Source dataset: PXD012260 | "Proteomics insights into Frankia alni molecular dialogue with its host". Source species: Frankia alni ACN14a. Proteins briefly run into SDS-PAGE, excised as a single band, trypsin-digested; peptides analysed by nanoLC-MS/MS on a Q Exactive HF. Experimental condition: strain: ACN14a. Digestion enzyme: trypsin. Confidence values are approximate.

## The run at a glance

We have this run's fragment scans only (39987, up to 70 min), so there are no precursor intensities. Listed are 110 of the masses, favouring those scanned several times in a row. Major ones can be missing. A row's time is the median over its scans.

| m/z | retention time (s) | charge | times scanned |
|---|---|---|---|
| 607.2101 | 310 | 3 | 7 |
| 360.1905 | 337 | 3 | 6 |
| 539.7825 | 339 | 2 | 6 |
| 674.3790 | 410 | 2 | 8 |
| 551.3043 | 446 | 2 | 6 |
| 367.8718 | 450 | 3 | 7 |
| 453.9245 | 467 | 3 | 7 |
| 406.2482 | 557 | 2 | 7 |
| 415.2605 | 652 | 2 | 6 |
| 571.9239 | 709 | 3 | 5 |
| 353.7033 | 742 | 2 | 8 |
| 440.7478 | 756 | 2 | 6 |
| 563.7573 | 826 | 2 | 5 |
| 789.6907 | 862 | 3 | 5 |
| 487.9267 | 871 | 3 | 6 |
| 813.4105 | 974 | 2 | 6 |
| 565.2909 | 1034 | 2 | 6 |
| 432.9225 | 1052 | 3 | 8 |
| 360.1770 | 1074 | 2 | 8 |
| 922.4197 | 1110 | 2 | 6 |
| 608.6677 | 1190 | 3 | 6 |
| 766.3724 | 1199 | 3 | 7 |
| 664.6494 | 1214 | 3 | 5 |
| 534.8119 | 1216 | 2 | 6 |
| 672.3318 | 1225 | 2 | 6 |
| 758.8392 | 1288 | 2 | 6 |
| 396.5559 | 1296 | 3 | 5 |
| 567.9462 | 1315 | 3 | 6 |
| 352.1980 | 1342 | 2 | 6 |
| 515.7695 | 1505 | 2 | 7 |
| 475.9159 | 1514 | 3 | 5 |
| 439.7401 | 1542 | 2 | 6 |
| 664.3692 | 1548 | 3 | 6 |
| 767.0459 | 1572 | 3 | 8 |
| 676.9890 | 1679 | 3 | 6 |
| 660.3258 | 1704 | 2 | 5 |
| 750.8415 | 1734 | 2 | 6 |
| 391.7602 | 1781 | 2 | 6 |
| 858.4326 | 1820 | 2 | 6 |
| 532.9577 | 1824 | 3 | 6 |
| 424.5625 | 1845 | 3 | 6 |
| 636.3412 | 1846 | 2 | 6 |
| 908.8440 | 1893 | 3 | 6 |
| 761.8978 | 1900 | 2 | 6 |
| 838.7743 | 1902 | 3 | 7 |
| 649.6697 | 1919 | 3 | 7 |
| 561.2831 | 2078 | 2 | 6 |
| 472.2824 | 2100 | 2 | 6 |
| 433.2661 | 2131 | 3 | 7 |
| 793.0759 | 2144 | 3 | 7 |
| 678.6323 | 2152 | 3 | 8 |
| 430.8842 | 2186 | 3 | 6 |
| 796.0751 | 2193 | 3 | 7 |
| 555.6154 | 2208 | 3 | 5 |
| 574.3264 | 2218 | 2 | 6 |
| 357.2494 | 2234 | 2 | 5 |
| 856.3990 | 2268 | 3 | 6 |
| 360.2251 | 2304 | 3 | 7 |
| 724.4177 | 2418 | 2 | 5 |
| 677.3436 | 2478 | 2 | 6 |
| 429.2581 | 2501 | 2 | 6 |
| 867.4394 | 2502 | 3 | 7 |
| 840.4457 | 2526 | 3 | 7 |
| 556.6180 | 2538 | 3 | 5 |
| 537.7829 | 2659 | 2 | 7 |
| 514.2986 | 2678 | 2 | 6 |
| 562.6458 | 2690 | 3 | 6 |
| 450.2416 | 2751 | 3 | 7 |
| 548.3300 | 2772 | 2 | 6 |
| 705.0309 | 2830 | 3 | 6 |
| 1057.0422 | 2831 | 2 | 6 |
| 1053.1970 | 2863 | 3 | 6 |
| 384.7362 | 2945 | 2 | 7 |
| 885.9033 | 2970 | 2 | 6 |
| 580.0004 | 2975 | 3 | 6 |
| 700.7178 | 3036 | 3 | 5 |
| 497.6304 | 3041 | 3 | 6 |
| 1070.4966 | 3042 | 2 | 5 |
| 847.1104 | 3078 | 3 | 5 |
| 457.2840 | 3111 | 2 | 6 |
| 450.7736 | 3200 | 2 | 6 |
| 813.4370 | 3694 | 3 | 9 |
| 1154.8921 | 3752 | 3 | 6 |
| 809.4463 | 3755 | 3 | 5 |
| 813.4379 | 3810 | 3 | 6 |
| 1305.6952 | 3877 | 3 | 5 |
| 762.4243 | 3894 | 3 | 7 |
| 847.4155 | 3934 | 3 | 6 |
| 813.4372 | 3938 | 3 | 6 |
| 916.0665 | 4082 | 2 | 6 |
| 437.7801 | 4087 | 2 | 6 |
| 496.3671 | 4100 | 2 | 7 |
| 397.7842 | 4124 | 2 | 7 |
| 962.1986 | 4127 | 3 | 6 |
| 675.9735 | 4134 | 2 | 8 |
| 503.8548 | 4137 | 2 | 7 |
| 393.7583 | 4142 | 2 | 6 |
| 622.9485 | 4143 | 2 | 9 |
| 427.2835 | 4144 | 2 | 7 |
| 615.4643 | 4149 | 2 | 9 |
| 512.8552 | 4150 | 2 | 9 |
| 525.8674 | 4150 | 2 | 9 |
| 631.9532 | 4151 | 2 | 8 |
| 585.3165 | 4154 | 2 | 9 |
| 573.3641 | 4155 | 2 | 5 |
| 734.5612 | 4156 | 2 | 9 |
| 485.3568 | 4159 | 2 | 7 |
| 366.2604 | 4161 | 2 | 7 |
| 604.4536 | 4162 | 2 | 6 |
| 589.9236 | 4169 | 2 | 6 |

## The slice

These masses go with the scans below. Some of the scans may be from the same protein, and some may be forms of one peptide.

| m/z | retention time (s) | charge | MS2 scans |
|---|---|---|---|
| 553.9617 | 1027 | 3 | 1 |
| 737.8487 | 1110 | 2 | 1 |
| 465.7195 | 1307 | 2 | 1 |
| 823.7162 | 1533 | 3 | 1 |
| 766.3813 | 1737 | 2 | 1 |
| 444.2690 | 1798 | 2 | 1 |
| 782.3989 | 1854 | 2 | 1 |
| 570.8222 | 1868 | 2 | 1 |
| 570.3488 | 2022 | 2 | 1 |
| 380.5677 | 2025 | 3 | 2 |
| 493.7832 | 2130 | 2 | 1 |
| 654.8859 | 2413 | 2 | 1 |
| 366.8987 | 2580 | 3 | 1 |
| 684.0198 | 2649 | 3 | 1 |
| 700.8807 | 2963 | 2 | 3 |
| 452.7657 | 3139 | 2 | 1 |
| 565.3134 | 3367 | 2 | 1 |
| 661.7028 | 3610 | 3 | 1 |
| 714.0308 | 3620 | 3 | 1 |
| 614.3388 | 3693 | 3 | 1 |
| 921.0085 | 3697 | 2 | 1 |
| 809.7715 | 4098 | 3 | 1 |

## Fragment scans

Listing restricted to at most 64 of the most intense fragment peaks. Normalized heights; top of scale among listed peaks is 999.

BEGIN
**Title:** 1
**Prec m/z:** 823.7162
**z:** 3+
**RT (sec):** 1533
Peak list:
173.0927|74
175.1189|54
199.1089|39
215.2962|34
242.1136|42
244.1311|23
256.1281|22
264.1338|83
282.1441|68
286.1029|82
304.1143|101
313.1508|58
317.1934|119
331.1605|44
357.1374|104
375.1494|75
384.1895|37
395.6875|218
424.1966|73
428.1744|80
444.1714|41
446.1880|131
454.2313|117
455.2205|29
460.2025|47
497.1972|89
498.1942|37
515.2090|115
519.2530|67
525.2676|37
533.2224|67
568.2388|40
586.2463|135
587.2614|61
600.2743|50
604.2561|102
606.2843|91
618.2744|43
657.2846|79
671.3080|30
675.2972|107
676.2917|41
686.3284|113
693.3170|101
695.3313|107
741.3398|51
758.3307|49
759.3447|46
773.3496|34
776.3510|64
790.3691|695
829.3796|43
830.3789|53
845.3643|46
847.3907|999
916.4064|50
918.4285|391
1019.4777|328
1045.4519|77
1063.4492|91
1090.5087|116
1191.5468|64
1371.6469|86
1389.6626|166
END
Peaks accounted for: no assignments
Peptide matches: no confident match

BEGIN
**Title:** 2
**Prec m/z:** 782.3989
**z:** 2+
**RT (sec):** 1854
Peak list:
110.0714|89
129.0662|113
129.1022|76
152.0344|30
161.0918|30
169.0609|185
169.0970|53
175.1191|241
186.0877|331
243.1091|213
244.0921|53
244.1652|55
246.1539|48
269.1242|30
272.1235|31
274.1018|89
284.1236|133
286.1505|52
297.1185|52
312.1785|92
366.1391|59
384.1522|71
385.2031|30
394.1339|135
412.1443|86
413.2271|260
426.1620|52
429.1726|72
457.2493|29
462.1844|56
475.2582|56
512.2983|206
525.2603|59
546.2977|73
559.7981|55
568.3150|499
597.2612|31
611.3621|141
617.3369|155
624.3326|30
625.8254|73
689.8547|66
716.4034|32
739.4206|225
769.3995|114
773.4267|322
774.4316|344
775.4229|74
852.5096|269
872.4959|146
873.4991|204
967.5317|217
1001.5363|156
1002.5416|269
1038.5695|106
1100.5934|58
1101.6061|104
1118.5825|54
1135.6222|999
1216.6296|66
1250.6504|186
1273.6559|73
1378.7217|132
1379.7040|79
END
Peaks accounted for: y1 (175.1191), y2 (312.1785), y3 (413.2271), y4 (512.2983), y5 (611.3621), y6 (739.4206), y7 (852.5096), y8 (967.5317), y9 (1038.5695), y10 (1135.6222), y10++ (568.3150), y11 (1250.6504), y11++ (625.8254), y13++ (689.8547), b2 (186.0877), b3 (243.1091), b5 (429.1726), b7 (597.2612), y10-NH3++ (559.7981), b2-NH3 (169.0609), b4-NH3 (297.1185), b5-NH3 (412.1443), internal GA (129.0662), internal PA (169.0970), internal GAD (244.0921), internal ADP (284.1236), internal PADLQV (624.3326), immonium H (110.0714)
Peptide matches:
* GQGADPADLQVVTHR, probability 99%

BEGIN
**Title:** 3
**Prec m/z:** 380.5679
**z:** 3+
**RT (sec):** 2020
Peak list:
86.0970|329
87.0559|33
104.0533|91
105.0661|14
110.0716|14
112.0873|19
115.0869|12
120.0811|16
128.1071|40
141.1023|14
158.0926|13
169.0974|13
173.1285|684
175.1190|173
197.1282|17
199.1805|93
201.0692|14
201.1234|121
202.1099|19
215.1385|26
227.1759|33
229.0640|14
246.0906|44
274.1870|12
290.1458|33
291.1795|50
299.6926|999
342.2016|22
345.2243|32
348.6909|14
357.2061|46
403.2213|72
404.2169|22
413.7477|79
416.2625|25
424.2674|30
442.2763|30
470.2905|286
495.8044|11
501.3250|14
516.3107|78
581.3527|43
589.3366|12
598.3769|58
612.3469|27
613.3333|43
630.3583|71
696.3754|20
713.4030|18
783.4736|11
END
Peaks accounted for: y1 (175.1190), y4 (501.3250), y5 (598.3769), y5++ (299.6926), y6 (713.4030), y6++ (357.2061), y7++ (413.7477), y8++ (470.2905), b2 (201.1234), y1-NH3 (158.0926), y5-NH3 (581.3527), y5-NH3++ (291.1795), y6-NH3 (696.3754), y6-NH3++ (348.6909), a2 (173.1285), internal PA-CO (141.1023), internal PA (169.0974), internal IL-CO (199.1805), internal IL (227.1759), internal LLD (342.2016), internal PAVR (424.2674), immonium L/I (86.0970), immonium R-NH3 (112.0873)
Peptide matches:
* SILLDPAVRR, probability 99%

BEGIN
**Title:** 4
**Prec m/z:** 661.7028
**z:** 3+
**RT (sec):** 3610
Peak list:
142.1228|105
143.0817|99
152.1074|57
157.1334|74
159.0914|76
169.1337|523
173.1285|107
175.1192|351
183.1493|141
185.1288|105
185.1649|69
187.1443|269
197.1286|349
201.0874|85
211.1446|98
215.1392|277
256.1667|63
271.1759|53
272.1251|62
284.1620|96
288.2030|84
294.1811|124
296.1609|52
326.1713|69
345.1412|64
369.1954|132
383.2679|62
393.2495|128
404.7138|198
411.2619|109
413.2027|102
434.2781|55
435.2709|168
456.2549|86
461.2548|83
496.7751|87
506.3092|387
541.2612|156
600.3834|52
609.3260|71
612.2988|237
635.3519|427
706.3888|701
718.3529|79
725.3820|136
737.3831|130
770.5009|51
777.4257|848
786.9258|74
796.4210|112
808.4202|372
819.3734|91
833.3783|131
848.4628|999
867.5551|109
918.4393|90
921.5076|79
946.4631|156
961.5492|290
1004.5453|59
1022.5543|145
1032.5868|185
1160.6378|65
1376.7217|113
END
Peaks accounted for: y1 (175.1192), y2 (288.2030), y3 (435.2709), y4 (506.3092), y5 (635.3519), y6 (706.3888), y7 (777.4257), y8 (848.4628), y9 (961.5492), y10 (1032.5868), y11 (1160.6378), y13 (1376.7217), y15++ (786.9258), b2 (215.1392), b4 (411.2619), b10 (1022.5543), y2-NH3 (271.1759), b2-H2O (197.1286), b3-H2O (294.1811), b4-H2O (393.2495), b10-H2O (1004.5453), a2 (187.1443), a4 (383.2679), internal AA (143.0817), internal AL-CO (157.1334), internal AL (185.1288), internal AE (201.0874), internal ALA (256.1667), internal AAE (272.1251), internal PVS (284.1620), internal SEQ (345.1412), internal PVSE (413.2027), internal PVSEQ (541.2612), internal PVPVSE (609.3260), internal PVSEQA (612.2988)
Peptide matches:
* LTPVPVSEQALAAAEAFLR, probability 99%

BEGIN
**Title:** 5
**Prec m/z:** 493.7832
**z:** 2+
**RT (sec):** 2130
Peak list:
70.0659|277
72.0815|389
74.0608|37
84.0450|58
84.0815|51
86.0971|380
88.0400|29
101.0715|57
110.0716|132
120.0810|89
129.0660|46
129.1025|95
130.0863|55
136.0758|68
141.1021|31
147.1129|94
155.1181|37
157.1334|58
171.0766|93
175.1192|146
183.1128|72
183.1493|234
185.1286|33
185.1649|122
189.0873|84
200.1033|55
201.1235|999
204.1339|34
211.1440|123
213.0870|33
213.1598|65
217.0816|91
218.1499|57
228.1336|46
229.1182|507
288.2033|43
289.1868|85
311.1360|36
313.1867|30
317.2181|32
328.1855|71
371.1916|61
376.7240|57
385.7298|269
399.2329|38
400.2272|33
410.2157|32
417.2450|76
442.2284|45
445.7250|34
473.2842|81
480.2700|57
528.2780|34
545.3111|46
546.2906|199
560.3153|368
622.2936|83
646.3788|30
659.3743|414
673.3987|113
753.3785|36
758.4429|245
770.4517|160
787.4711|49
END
Peaks accounted for: y1 (147.1129), y2 (218.1499), y3 (289.1868), y4 (417.2450), y5 (546.2906), y6 (659.3743), y7 (758.4429), b2 (229.1182), b3 (328.1855), y1-H2O (129.1025), y1-NH3 (130.0863), y4-H2O (399.2329), y5-H2O (528.2780), a1 (88.0400), a2 (201.1235), internal LV-CO (185.1649), internal QA (200.1033), internal LV (213.1598), internal LEQ (371.1916), internal LEQA (442.2284), immonium V (72.0815), immonium E-H2O (84.0450), immonium K-NH3 (84.0815), immonium L/I (86.0971), immonium Q (101.0715)
Peptide matches:
* DLVLEQAAK, probability 90%
Likely interfering peptide: TDPLSGLQR/2 at m/z 493.77, with y1 (175.1192), b2 (217.0816), y4 (473.2842), y5 (560.3153), y6 (673.3987), y7 (770.4517)

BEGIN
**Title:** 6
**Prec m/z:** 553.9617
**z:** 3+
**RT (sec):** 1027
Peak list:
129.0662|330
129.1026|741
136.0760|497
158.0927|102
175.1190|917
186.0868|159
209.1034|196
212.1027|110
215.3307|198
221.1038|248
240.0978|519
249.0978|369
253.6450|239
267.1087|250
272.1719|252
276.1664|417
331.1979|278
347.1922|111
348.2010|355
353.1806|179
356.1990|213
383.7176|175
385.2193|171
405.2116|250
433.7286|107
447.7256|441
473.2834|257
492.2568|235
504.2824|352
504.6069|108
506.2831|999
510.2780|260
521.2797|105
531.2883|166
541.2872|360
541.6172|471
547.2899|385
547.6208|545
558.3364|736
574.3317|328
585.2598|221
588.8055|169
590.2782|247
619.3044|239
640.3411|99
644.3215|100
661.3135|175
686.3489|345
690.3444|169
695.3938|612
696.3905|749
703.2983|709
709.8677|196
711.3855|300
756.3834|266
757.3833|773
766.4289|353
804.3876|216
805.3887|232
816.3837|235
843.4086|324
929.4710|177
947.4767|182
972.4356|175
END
Peaks accounted for: y1 (175.1190), y5 (558.3364), y6 (695.3938), y6++ (348.2010), y7 (766.4289), y7++ (383.7176), b3 (385.2193), b6 (686.3489), b7 (757.3833), b8++ (447.7256), y1-NH3 (158.0927), b9-H2O (947.4767)
Peptide matches:
* RLDATEAHAHGLVNR, probability 99%
Likely interfering peptide: RESESGGLSSYPHPR/3 at m/z 553.60, with y2 (272.1719), y4 (506.2831), b7 (703.2983), y6 (756.3834), b8 (816.3837), y7 (843.4086)

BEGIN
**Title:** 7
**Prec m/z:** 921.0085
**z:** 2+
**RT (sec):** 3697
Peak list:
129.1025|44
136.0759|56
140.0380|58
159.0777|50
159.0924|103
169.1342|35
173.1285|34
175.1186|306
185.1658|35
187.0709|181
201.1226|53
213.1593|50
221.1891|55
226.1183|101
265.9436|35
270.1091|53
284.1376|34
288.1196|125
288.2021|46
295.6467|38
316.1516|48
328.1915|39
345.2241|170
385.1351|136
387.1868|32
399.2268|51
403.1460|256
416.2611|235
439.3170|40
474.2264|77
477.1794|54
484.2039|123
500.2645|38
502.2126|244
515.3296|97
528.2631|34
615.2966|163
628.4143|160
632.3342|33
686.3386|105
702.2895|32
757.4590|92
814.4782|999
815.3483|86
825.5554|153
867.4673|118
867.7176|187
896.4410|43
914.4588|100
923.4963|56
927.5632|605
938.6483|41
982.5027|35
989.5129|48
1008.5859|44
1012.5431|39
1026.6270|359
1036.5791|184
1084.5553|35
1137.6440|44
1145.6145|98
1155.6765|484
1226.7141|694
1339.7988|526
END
Peaks accounted for: y1 (175.1186), y2 (288.2021), y3 (345.2241), y4 (416.2611), y5 (515.3296), y6 (628.4143), y7 (757.4590), y8 (814.4782), y9 (927.5632), y10 (1026.6270), y11 (1155.6765), y12 (1226.7141), y13 (1339.7988), b2 (187.0709), b3 (288.1196), b4 (403.1460), b5 (502.2126), b6 (615.2966), b7 (686.3386), b9 (914.4588), b11 (1084.5553), y3-NH3 (328.1915), y11-H2O (1137.6440), b3-H2O (270.1091), b4-H2O (385.1351), b5-H2O (484.2039), b9-H2O (896.4410), a2 (159.0777), internal VL-CO (185.1658), internal VL (213.1593), internal TDV (316.1516), internal ATDV (387.1868), internal DVLA (399.2268)
Peptide matches:
* DATDVLAEVLGELVAGLR, probability 99%

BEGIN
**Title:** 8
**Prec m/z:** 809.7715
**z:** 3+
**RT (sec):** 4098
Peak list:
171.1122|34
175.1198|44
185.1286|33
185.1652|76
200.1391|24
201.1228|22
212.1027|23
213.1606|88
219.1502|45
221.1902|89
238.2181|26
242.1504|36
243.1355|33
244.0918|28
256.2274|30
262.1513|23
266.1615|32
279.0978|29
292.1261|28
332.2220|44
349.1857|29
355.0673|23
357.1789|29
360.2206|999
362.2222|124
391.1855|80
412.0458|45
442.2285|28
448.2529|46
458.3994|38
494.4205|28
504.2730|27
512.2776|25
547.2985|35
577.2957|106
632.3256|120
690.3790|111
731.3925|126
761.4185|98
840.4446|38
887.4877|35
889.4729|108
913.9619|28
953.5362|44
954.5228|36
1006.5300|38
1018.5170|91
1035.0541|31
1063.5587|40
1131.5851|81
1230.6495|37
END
Peaks accounted for: no assignments
Peptide matches: unidentified
Several fragments fit a peptide of similar m/z: LGIEAAVEAVSAALLEQAIEVSSR/3 at m/z 809.44, with b2 (171.1122), y1 (175.1198), y2 (262.1513), y3 (349.1857), y4 (448.2529), y5 (577.2957), y6 (690.3790), y7 (761.4185), y8 (889.4729), b10 (953.5362), y9 (1018.5170)

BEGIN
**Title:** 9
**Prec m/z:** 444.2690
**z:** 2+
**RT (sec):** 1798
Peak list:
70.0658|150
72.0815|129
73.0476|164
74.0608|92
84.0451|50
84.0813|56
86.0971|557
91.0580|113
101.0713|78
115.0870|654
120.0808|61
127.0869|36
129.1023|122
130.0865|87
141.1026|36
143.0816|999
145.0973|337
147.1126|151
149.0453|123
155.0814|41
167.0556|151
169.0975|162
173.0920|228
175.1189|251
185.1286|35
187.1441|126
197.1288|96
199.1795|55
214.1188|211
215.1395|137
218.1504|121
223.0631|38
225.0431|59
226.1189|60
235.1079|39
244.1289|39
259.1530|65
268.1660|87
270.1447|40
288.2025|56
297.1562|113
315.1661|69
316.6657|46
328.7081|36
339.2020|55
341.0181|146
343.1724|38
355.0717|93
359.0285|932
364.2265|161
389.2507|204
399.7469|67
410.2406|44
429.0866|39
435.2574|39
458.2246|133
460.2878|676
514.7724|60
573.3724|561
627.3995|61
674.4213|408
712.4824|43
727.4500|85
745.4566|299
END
Peaks accounted for: y1 (175.1189), y2 (288.2025), y3 (389.2507), y4 (460.2878), y5 (573.3724), y6 (674.4213), y7 (745.4566), b2 (143.0816), b3 (214.1188), b4 (315.1661), y6-H2O++ (328.7081), y7-H2O (727.4500), y7-H2O++ (364.2265), y8-H2O++ (399.7469), b4-H2O (297.1562), b5-H2O (410.2406), a2 (115.0870), internal AT-CO (145.0973), internal AT-H2O (155.0814), internal AT (173.0920), internal LA (185.1286), internal TL-CO (187.1441), internal TL-H2O (197.1288), internal TL (215.1395), internal AAT-H2O (226.1189), internal AAT (244.1289), immonium T (74.0608), immonium L/I (86.0971)
Peptide matches:
* AAATLATLR, probability 99%

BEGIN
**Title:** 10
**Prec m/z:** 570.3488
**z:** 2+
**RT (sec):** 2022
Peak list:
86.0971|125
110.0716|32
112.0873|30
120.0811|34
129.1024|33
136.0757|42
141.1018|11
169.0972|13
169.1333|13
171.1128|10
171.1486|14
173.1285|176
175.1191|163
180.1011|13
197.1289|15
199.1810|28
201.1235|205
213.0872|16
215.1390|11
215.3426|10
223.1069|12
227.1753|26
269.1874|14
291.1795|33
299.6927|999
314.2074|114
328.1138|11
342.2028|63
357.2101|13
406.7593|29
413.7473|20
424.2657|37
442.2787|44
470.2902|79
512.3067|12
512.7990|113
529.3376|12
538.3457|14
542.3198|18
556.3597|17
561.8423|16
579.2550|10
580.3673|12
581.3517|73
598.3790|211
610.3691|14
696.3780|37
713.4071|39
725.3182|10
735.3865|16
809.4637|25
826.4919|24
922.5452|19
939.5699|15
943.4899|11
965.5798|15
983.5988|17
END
The same neutral mass as scan 3, in a different charge state and at about the same time. The peaks in common include that scan's b2, y1, y5, y5++, y6, y6++, y7++ and y8++.
Peaks accounted for: y1 (175.1191), y5 (598.3790), y5++ (299.6927), y6 (713.4071), y6++ (357.2101), y7 (826.4919), y7++ (413.7473), y8 (939.5699), y8++ (470.2902), b2 (201.1235), b3 (314.2074), b5 (542.3198), b9 (965.5798), y5-NH3 (581.3517), y5-NH3++ (291.1795), y6-NH3 (696.3780), y8-NH3 (922.5452), a2 (173.1285), precursor-NH3++ (561.8423), internal PA-CO (141.1018), internal PA (169.0972), internal AV (171.1128), internal IL-CO (199.1810), internal DP (213.0872), internal IL (227.1753), internal LLD (342.2028), internal PAVR (424.2657), immonium L/I (86.0971), immonium R-NH3 (112.0873)
Peptide matches:
* SILLDPAVRR, probability 99%

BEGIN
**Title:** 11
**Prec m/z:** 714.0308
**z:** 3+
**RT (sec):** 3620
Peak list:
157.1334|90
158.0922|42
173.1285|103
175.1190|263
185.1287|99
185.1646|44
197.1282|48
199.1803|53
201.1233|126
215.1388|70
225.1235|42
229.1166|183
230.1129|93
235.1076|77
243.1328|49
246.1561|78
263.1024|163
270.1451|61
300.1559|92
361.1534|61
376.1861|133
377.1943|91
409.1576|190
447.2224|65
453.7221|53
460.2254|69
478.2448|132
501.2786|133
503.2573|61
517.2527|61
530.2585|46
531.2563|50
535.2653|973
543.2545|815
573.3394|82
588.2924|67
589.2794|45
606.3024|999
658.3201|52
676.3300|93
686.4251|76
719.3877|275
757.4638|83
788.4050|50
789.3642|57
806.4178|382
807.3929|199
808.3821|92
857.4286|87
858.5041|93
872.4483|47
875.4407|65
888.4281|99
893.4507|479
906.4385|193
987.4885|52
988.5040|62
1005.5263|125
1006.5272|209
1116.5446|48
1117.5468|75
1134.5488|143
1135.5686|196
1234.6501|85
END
Peaks accounted for: y1 (175.1190), y2 (246.1561), y3 (377.1943), y4 (478.2448), y5 (535.2653), y6 (606.3024), y7 (719.3877), y8 (806.4178), y9 (893.4507), y10 (1006.5272), y11 (1135.5686), y12 (1234.6501), b2 (263.1024), b3 (376.1861), b4 (447.2224), b6 (676.3300), b8 (906.4385), b10 (1134.5488), y1-NH3 (158.0922), y5-H2O (517.2527), y6-H2O (588.2924), y6-NH3 (589.2794), y8-H2O (788.4050), y9-H2O (875.4407), b5-H2O (530.2585), b6-H2O (658.3201), b7-H2O (789.3642), b8-H2O (888.4281), b9-H2O (987.4885), b10-H2O (1116.5446), a2 (235.1076), internal LA-CO (157.1334), internal LS-CO (173.1285), internal LA (185.1287), internal LS (201.1233), internal EL-CO (215.1388), internal EL-H2O (225.1235), internal DL (229.1166), internal TQ (230.1129), internal EL (243.1328), internal DLA (300.1559), internal TQM (361.1534), internal TQMV (460.2254)
Peptide matches:
* FDLATQMVVELSSLAGTMAR, probability 99%

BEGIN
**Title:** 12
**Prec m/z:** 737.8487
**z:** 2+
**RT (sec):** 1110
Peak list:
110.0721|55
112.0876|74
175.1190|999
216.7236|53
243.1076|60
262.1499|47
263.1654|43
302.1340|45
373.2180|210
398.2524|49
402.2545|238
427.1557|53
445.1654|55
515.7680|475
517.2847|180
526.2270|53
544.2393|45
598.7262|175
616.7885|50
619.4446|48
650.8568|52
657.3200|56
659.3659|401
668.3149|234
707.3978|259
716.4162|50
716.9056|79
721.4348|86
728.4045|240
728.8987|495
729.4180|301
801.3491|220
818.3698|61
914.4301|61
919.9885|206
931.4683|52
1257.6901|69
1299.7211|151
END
Peaks accounted for: y1 (175.1190), y3 (402.2545), y4 (517.2847), y7 (818.3698), y8 (931.4683), y9++ (515.7680), y11++ (616.7885), b3 (243.1076), b5 (445.1654), b6 (544.2393), b7 (657.3200), y7-NH3 (801.3491), y8-NH3 (914.4301), b5-H2O (427.1557), b6-H2O (526.2270), internal SDV (302.1340), immonium R-NH3 (112.0876)
Peptide matches:
* GGQSDVLGEDDARR, probability 99%

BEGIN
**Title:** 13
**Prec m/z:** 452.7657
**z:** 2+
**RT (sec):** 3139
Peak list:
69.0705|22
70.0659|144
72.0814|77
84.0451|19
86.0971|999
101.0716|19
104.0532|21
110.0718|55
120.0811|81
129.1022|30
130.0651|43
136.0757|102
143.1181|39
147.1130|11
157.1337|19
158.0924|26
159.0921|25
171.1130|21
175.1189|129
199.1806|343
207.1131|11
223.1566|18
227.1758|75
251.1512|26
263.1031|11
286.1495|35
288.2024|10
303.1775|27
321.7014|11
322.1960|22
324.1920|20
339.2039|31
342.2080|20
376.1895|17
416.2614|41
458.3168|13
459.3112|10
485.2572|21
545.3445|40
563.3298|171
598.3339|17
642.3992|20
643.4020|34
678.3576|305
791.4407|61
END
Peaks accounted for: y1 (175.1189), y2 (303.1775), y3 (416.2614), y4 (563.3298), y5 (678.3576), y6 (791.4407), b2 (227.1758), y1-NH3 (158.0924), y2-NH3 (286.1495), b3-H2O (324.1920), a2 (199.1806), internal DF (263.1031), internal LDF (376.1895), immonium Q-NH3 (84.0451), immonium L/I (86.0971), immonium Q (101.0716), immonium F (120.0811)
Peptide matches:
* ILDFLQR, probability 99%

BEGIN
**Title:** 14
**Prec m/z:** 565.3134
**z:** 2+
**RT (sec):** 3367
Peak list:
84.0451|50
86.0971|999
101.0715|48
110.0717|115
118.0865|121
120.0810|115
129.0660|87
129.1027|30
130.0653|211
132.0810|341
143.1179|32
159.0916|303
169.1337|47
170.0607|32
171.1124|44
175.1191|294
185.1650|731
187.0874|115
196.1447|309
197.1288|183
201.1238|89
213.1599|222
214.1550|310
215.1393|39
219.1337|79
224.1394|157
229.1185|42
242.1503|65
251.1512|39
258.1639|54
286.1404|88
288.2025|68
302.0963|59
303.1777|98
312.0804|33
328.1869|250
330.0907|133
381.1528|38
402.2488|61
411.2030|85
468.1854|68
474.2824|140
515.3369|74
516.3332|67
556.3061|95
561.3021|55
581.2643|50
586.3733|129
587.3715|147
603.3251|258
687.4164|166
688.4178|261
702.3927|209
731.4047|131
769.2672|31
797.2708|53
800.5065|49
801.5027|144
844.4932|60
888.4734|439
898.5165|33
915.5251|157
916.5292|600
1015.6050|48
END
Peaks accounted for: y1 (175.1191), y2 (288.2025), y3 (474.2824), y4 (603.3251), y5 (702.3927), y6 (888.4734), b2 (242.1503), b2-H2O (224.1394), b3-NH3 (411.2030), a1 (101.0715), a2 (214.1550), precursor-H2O++ (556.3061), immonium E-H2O (84.0451), immonium L/I (86.0971), immonium W (159.0916)
Peptide matches:
* QIWVEWLR, probability 99%
Likely interfering peptide: LVDLTALVGAR/2 at m/z 564.34, with b2 (213.1599), y3 (303.1777), b3 (328.1869), y4 (402.2488), y7 (687.4164), y9 (915.5251)

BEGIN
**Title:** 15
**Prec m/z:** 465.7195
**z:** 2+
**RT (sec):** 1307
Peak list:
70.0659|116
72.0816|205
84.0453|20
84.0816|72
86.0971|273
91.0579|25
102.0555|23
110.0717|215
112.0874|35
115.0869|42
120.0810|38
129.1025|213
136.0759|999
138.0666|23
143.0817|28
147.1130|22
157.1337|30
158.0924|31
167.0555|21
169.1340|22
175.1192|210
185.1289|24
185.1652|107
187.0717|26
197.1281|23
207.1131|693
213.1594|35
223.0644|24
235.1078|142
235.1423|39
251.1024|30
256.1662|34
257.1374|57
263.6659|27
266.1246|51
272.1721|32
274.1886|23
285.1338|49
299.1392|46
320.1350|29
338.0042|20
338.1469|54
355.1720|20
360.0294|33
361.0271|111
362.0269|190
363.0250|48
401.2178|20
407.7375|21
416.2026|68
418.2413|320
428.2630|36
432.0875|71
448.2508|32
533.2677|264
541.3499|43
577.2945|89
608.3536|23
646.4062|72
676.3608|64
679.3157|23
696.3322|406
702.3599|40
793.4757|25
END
Peaks accounted for: y1 (175.1192), y2 (274.1886), y4 (418.2413), y5 (533.2677), y6 (696.3322), b2 (235.1078), y1-NH3 (158.0924), y4-NH3 (401.2178), a2 (207.1131), immonium V (72.0816), immonium R-NH3 (112.0874), immonium Y (136.0759)
Peptide matches:
* AYYDGSVR, probability 99%

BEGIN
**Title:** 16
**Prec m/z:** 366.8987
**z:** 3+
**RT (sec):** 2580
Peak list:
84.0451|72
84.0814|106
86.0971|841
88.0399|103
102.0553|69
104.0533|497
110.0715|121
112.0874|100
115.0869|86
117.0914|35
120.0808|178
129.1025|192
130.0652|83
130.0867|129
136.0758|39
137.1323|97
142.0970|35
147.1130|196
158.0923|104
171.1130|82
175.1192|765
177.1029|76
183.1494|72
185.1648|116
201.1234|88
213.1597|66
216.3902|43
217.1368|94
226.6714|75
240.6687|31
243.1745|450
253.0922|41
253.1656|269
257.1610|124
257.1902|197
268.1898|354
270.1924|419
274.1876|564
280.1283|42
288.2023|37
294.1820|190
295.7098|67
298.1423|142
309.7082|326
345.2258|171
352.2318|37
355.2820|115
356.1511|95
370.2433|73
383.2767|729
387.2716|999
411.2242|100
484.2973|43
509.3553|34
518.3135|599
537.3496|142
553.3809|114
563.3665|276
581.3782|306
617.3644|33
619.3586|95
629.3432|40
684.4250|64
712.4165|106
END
Peaks accounted for: y1 (175.1192), y2 (274.1876), y3 (387.2716), y4 (518.3135), y5 (619.3586), b2 (270.1924), b3 (383.2767), b4++ (240.6687), b5 (581.3782), b6 (712.4165), y1-NH3 (158.0923), y2-NH3 (257.1610), y3-NH3 (370.2433), y8-H2O++ (484.2973), b2-NH3 (253.1656), b5-H2O (563.3665), a3 (355.2820), a5 (553.3809), a6 (684.4250), internal LV-CO (185.1648), internal LV (213.1597), immonium L/I (86.0971), immonium M (104.0533), immonium R-NH3 (112.0874)
Peptide matches:
* LRIPTMLVR, probability 99%

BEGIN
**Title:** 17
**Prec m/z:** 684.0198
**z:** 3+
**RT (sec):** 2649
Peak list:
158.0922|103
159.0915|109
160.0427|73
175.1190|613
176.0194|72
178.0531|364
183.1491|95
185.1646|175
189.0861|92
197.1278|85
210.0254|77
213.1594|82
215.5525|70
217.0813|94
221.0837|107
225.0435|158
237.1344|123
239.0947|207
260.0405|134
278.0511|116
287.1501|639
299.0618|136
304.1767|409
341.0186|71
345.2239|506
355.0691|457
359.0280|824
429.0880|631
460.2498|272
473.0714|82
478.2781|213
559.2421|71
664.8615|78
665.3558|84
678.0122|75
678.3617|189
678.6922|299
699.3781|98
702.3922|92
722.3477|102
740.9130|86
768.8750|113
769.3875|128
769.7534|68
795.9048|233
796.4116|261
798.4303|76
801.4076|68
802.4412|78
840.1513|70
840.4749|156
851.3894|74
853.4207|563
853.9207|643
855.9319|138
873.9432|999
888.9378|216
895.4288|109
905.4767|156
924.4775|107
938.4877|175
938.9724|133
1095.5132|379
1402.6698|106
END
Peaks accounted for: y1 (175.1190), y3 (345.2239), y4 (460.2498), y6 (722.3477), y7 (851.3894), y9 (1095.5132), y13++ (768.8750), y15++ (873.9432), b2 (304.1767), b6 (702.3922), b8++ (478.2781), b11++ (664.8615), b13++ (795.9048), b14++ (853.4207), b15++ (888.9378), y1-NH3 (158.0922), b2-NH3 (287.1501), precursor-H2O+++ (678.0122), internal TS (189.0861), b13++ isotope (796.4116), b14++ isotope (853.9207)
Peptide matches:
* FRPLTSPRPFEFDDAVR, probability 99%

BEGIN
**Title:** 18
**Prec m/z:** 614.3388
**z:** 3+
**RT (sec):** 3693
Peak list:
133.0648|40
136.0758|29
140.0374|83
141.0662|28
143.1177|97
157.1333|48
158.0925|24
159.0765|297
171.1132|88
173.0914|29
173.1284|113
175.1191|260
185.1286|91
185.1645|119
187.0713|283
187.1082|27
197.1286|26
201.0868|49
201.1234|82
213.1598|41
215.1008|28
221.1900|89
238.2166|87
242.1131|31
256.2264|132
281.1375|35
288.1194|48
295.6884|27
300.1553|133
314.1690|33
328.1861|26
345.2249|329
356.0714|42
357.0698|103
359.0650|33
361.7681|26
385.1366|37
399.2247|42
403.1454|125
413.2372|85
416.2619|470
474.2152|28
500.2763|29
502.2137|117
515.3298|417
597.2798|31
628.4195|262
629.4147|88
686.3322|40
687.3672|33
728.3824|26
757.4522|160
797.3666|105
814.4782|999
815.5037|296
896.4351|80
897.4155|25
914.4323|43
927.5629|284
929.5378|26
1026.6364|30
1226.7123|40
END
The same neutral mass as scan 7, at another charge and at about the same time. The peaks in common include that scan's y4, y5, y6, y7, y8, y9, y10 and y12.
Peaks accounted for: y1 (175.1191), y3 (345.2249), y4 (416.2619), y5 (515.3298), y6 (628.4195), y7 (757.4522), y8 (814.4782), y9 (927.5629), y10 (1026.6364), y12 (1226.7123), b2 (187.0713), b3 (288.1194), b4 (403.1454), b5 (502.2137), b7 (686.3322), y1-NH3 (158.0925), b4-H2O (385.1366), b8-H2O (797.3666), b9-H2O (896.4351), a2 (159.0765), internal LG-CO (143.1177), internal LA-CO (157.1333), internal LG (171.1132), internal AT (173.0914), internal LA (185.1286), internal VL-CO (185.1645), internal DV-CO (187.1082), internal AE (201.0868), internal VL (213.1598), internal DV (215.1008), internal AEV (300.1553), internal LAE (314.1690), internal DVL (328.1861), internal DVLA (399.2247), internal VLAE (413.2372)
Peptide matches:
* DATDVLAEVLGELVAGLR, probability 99%

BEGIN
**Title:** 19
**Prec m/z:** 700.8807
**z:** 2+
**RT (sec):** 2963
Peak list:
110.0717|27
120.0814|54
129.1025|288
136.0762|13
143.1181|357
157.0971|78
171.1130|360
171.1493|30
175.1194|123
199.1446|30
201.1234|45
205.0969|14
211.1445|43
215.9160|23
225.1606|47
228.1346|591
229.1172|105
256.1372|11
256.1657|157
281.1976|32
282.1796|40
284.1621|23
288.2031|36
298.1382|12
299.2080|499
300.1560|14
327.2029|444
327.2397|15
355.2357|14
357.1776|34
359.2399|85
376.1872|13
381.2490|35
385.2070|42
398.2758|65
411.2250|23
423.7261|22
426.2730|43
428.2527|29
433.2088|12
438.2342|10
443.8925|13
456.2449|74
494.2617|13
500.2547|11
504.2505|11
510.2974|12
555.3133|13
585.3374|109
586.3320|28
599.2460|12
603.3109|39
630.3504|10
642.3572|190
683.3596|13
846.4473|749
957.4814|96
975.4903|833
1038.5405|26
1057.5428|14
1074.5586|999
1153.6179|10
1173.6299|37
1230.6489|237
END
Peaks accounted for: no assignments
Peptide matches: none found

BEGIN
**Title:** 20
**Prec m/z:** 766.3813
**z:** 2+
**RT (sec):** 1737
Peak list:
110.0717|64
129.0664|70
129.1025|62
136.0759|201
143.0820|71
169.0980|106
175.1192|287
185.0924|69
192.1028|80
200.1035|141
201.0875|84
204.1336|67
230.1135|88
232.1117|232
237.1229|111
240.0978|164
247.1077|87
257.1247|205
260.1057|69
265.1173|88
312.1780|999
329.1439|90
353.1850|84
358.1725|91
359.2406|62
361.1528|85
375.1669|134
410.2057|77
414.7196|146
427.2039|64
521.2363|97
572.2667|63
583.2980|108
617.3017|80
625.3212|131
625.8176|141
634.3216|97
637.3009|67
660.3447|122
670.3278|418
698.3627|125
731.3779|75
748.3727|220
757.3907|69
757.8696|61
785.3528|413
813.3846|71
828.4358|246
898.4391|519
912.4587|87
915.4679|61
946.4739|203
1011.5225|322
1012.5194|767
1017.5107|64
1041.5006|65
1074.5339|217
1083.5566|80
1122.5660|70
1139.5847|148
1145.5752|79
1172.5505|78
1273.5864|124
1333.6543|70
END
Peaks accounted for: y1 (175.1192), y2 (312.1780), y3 (427.2039), y5 (583.2980), y6 (670.3278), y7 (785.3528), y8 (898.4391), y9 (1011.5225), y10 (1139.5847), b2 (265.1173), b4 (521.2363), b5 (634.3216), y10-NH3 (1122.5660), y11-H2O++ (625.3212), y11-NH3++ (625.8176), b2-H2O (247.1077), b3-H2O (375.1669), a2 (237.1229), precursor-NH3++ (757.8696), internal TQ (230.1135), internal QQ (257.1247), internal TQQ (358.1725), immonium H (110.0717), immonium Y (136.0759)
Peptide matches:
* YTQQLLDSGVDHR, probability 99%
Likely interfering peptide: AQSTAGAGGGGGGGITWK/2 at m/z 766.88, with b2 (200.1035), y11 (946.4739), y12 (1017.5107), y13 (1074.5339), y14 (1145.5752), y16 (1333.6543)

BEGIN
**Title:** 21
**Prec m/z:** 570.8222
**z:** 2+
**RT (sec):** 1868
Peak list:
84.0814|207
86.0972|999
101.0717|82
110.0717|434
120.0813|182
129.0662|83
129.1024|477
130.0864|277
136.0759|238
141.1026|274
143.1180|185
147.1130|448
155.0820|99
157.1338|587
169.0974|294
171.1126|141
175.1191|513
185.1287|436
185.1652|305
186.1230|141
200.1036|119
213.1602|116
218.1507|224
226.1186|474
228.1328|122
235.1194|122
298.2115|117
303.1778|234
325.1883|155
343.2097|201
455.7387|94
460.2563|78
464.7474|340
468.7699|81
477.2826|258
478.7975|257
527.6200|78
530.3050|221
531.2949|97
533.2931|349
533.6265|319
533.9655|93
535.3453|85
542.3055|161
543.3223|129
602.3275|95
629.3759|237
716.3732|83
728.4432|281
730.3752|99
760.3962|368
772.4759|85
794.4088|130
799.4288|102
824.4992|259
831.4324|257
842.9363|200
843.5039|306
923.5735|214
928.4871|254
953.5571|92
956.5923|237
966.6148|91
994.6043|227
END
Peaks accounted for: y1 (175.1191), y3 (303.1778), y5 (531.2949), y6 (602.3275), y8 (760.3962), y9 (831.4324), y10 (928.4871), y10++ (464.7474), b2 (213.1602), y10-H2O++ (455.7387), a2 (185.1652), internal PAG (226.1186), internal VPAG (325.1883), immonium L/I (86.0972)
Peptide matches:
* IVPAGTALDGAR, probability 99%
Likely interfering peptide: ALIALRGEVAK/2 at m/z 570.86, with y1 (147.1130), b2 (185.1287), y2 (218.1507), b3 (298.2115), b8 (824.4992), y8 (843.5039), b9 (923.5735), y9 (956.5923), b10 (994.6043)

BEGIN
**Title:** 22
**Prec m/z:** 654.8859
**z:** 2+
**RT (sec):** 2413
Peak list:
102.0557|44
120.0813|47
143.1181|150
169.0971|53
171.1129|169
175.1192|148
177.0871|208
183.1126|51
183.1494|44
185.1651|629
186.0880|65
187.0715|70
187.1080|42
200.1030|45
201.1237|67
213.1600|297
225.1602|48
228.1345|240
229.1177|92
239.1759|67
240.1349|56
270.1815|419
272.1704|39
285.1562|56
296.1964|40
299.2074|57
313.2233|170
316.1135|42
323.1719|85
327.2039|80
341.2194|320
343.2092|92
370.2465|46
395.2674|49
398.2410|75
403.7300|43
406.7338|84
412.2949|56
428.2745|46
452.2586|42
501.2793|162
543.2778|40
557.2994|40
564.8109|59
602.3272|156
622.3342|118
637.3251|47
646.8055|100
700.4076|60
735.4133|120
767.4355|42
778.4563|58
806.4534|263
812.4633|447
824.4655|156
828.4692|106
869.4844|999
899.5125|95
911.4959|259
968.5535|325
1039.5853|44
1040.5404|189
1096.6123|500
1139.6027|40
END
Peaks accounted for: y1 (175.1192), y3 (343.2092), y5 (501.2793), y6 (602.3272), y8 (812.4633), y8++ (406.7338), y9 (869.4844), y10 (968.5535), y11 (1039.5853), y12 (1096.6123), b2 (213.1600), b3 (270.1815), b4 (341.2194), a2 (185.1651), a4 (313.2233), internal AV-CO (143.1181), internal PA (169.0971), internal AV (171.1129), internal VGA (228.1345), internal GAVG (285.1562), internal VGAV (327.2039)
Peptide matches:
* LVGAVGPLTGTPAR, probability 99%

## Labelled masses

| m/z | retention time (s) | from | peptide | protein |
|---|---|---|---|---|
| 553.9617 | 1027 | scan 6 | RLDATEAHAHGLVNR | enoyl-CoA hydratase (Q0RGI1) |
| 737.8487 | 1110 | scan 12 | GGQSDVLGEDDARR | Non-haem bromoperoxidase (Bromide peroxidase) (Q0RSS8) |
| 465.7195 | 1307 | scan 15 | AYYDGSVR | Uncharacterized protein (Q0RU20) |
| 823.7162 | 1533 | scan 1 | unassigned | - |
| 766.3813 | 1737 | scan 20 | YTQQLLDSGVDHR | glyQS |
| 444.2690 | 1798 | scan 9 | AAATLATLR | glyQS |
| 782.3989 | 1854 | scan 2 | GQGADPADLQVVTHR | glyQS |
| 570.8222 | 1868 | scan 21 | IVPAGTALDGAR | enoyl-CoA hydratase (Q0RGI1) |
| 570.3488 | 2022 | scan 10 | SILLDPAVRR | glyQS |
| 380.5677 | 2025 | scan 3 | SILLDPAVRR | glyQS |
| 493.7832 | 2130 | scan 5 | DLVLEQAAK | glyQS |
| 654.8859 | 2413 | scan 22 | LVGAVGPLTGTPAR | glyQS |
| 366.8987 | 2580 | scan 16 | LRIPTMLVR | Non-haem bromoperoxidase (Bromide peroxidase) (Q0RSS8) |
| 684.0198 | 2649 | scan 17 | FRPLTSPRPFEFDDAVR | Uncharacterized protein (Q0RU20) |
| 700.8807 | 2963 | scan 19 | unassigned | - |
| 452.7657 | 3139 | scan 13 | ILDFLQR | Non-haem bromoperoxidase (Bromide peroxidase) (Q0RSS8) |
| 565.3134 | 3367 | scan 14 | QIWVEWLR | Uncharacterized protein (Q0RU20) |
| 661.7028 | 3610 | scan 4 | LTPVPVSEQALAAAEAFLR | glyQS |
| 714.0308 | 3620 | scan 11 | FDLATQMVVELSSLAGTMAR | glyQS |
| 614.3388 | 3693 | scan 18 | DATDVLAEVLGELVAGLR | glyQS |
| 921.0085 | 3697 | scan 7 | DATDVLAEVLGELVAGLR | glyQS |
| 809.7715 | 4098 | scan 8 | unassigned | - |

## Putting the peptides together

- Scans 2, 3, 4, 5, 7, 9, 10, 11, 18, 20 and 22: 9 peptides of Multifunctional fusion protein (glyQS, Q0RP65). These scans cover residues 402-416, 431-448, 518-536, 703-722, 820-838 and 841-876 of its 1069 residues.
- Scans 6 and 21: 2 peptides of enoyl-CoA hydratase (FRAAL4765, Q0RGI1). These scans cover residues 699-725 of its 793 residues.
- Scans 12, 13 and 16: 3 peptides of Non-haem bromoperoxidase (Bromide peroxidase) (FRAAL0708, Q0RSS8). These scans cover residues 239-261 and 293-299 of its 311 residues.
- Scans 14, 15 and 17: 3 peptides of Uncharacterized protein (FRAAL0247, Q0RU20). These scans cover residues 162-169, 185-201 and 281-288 of its 409 residues.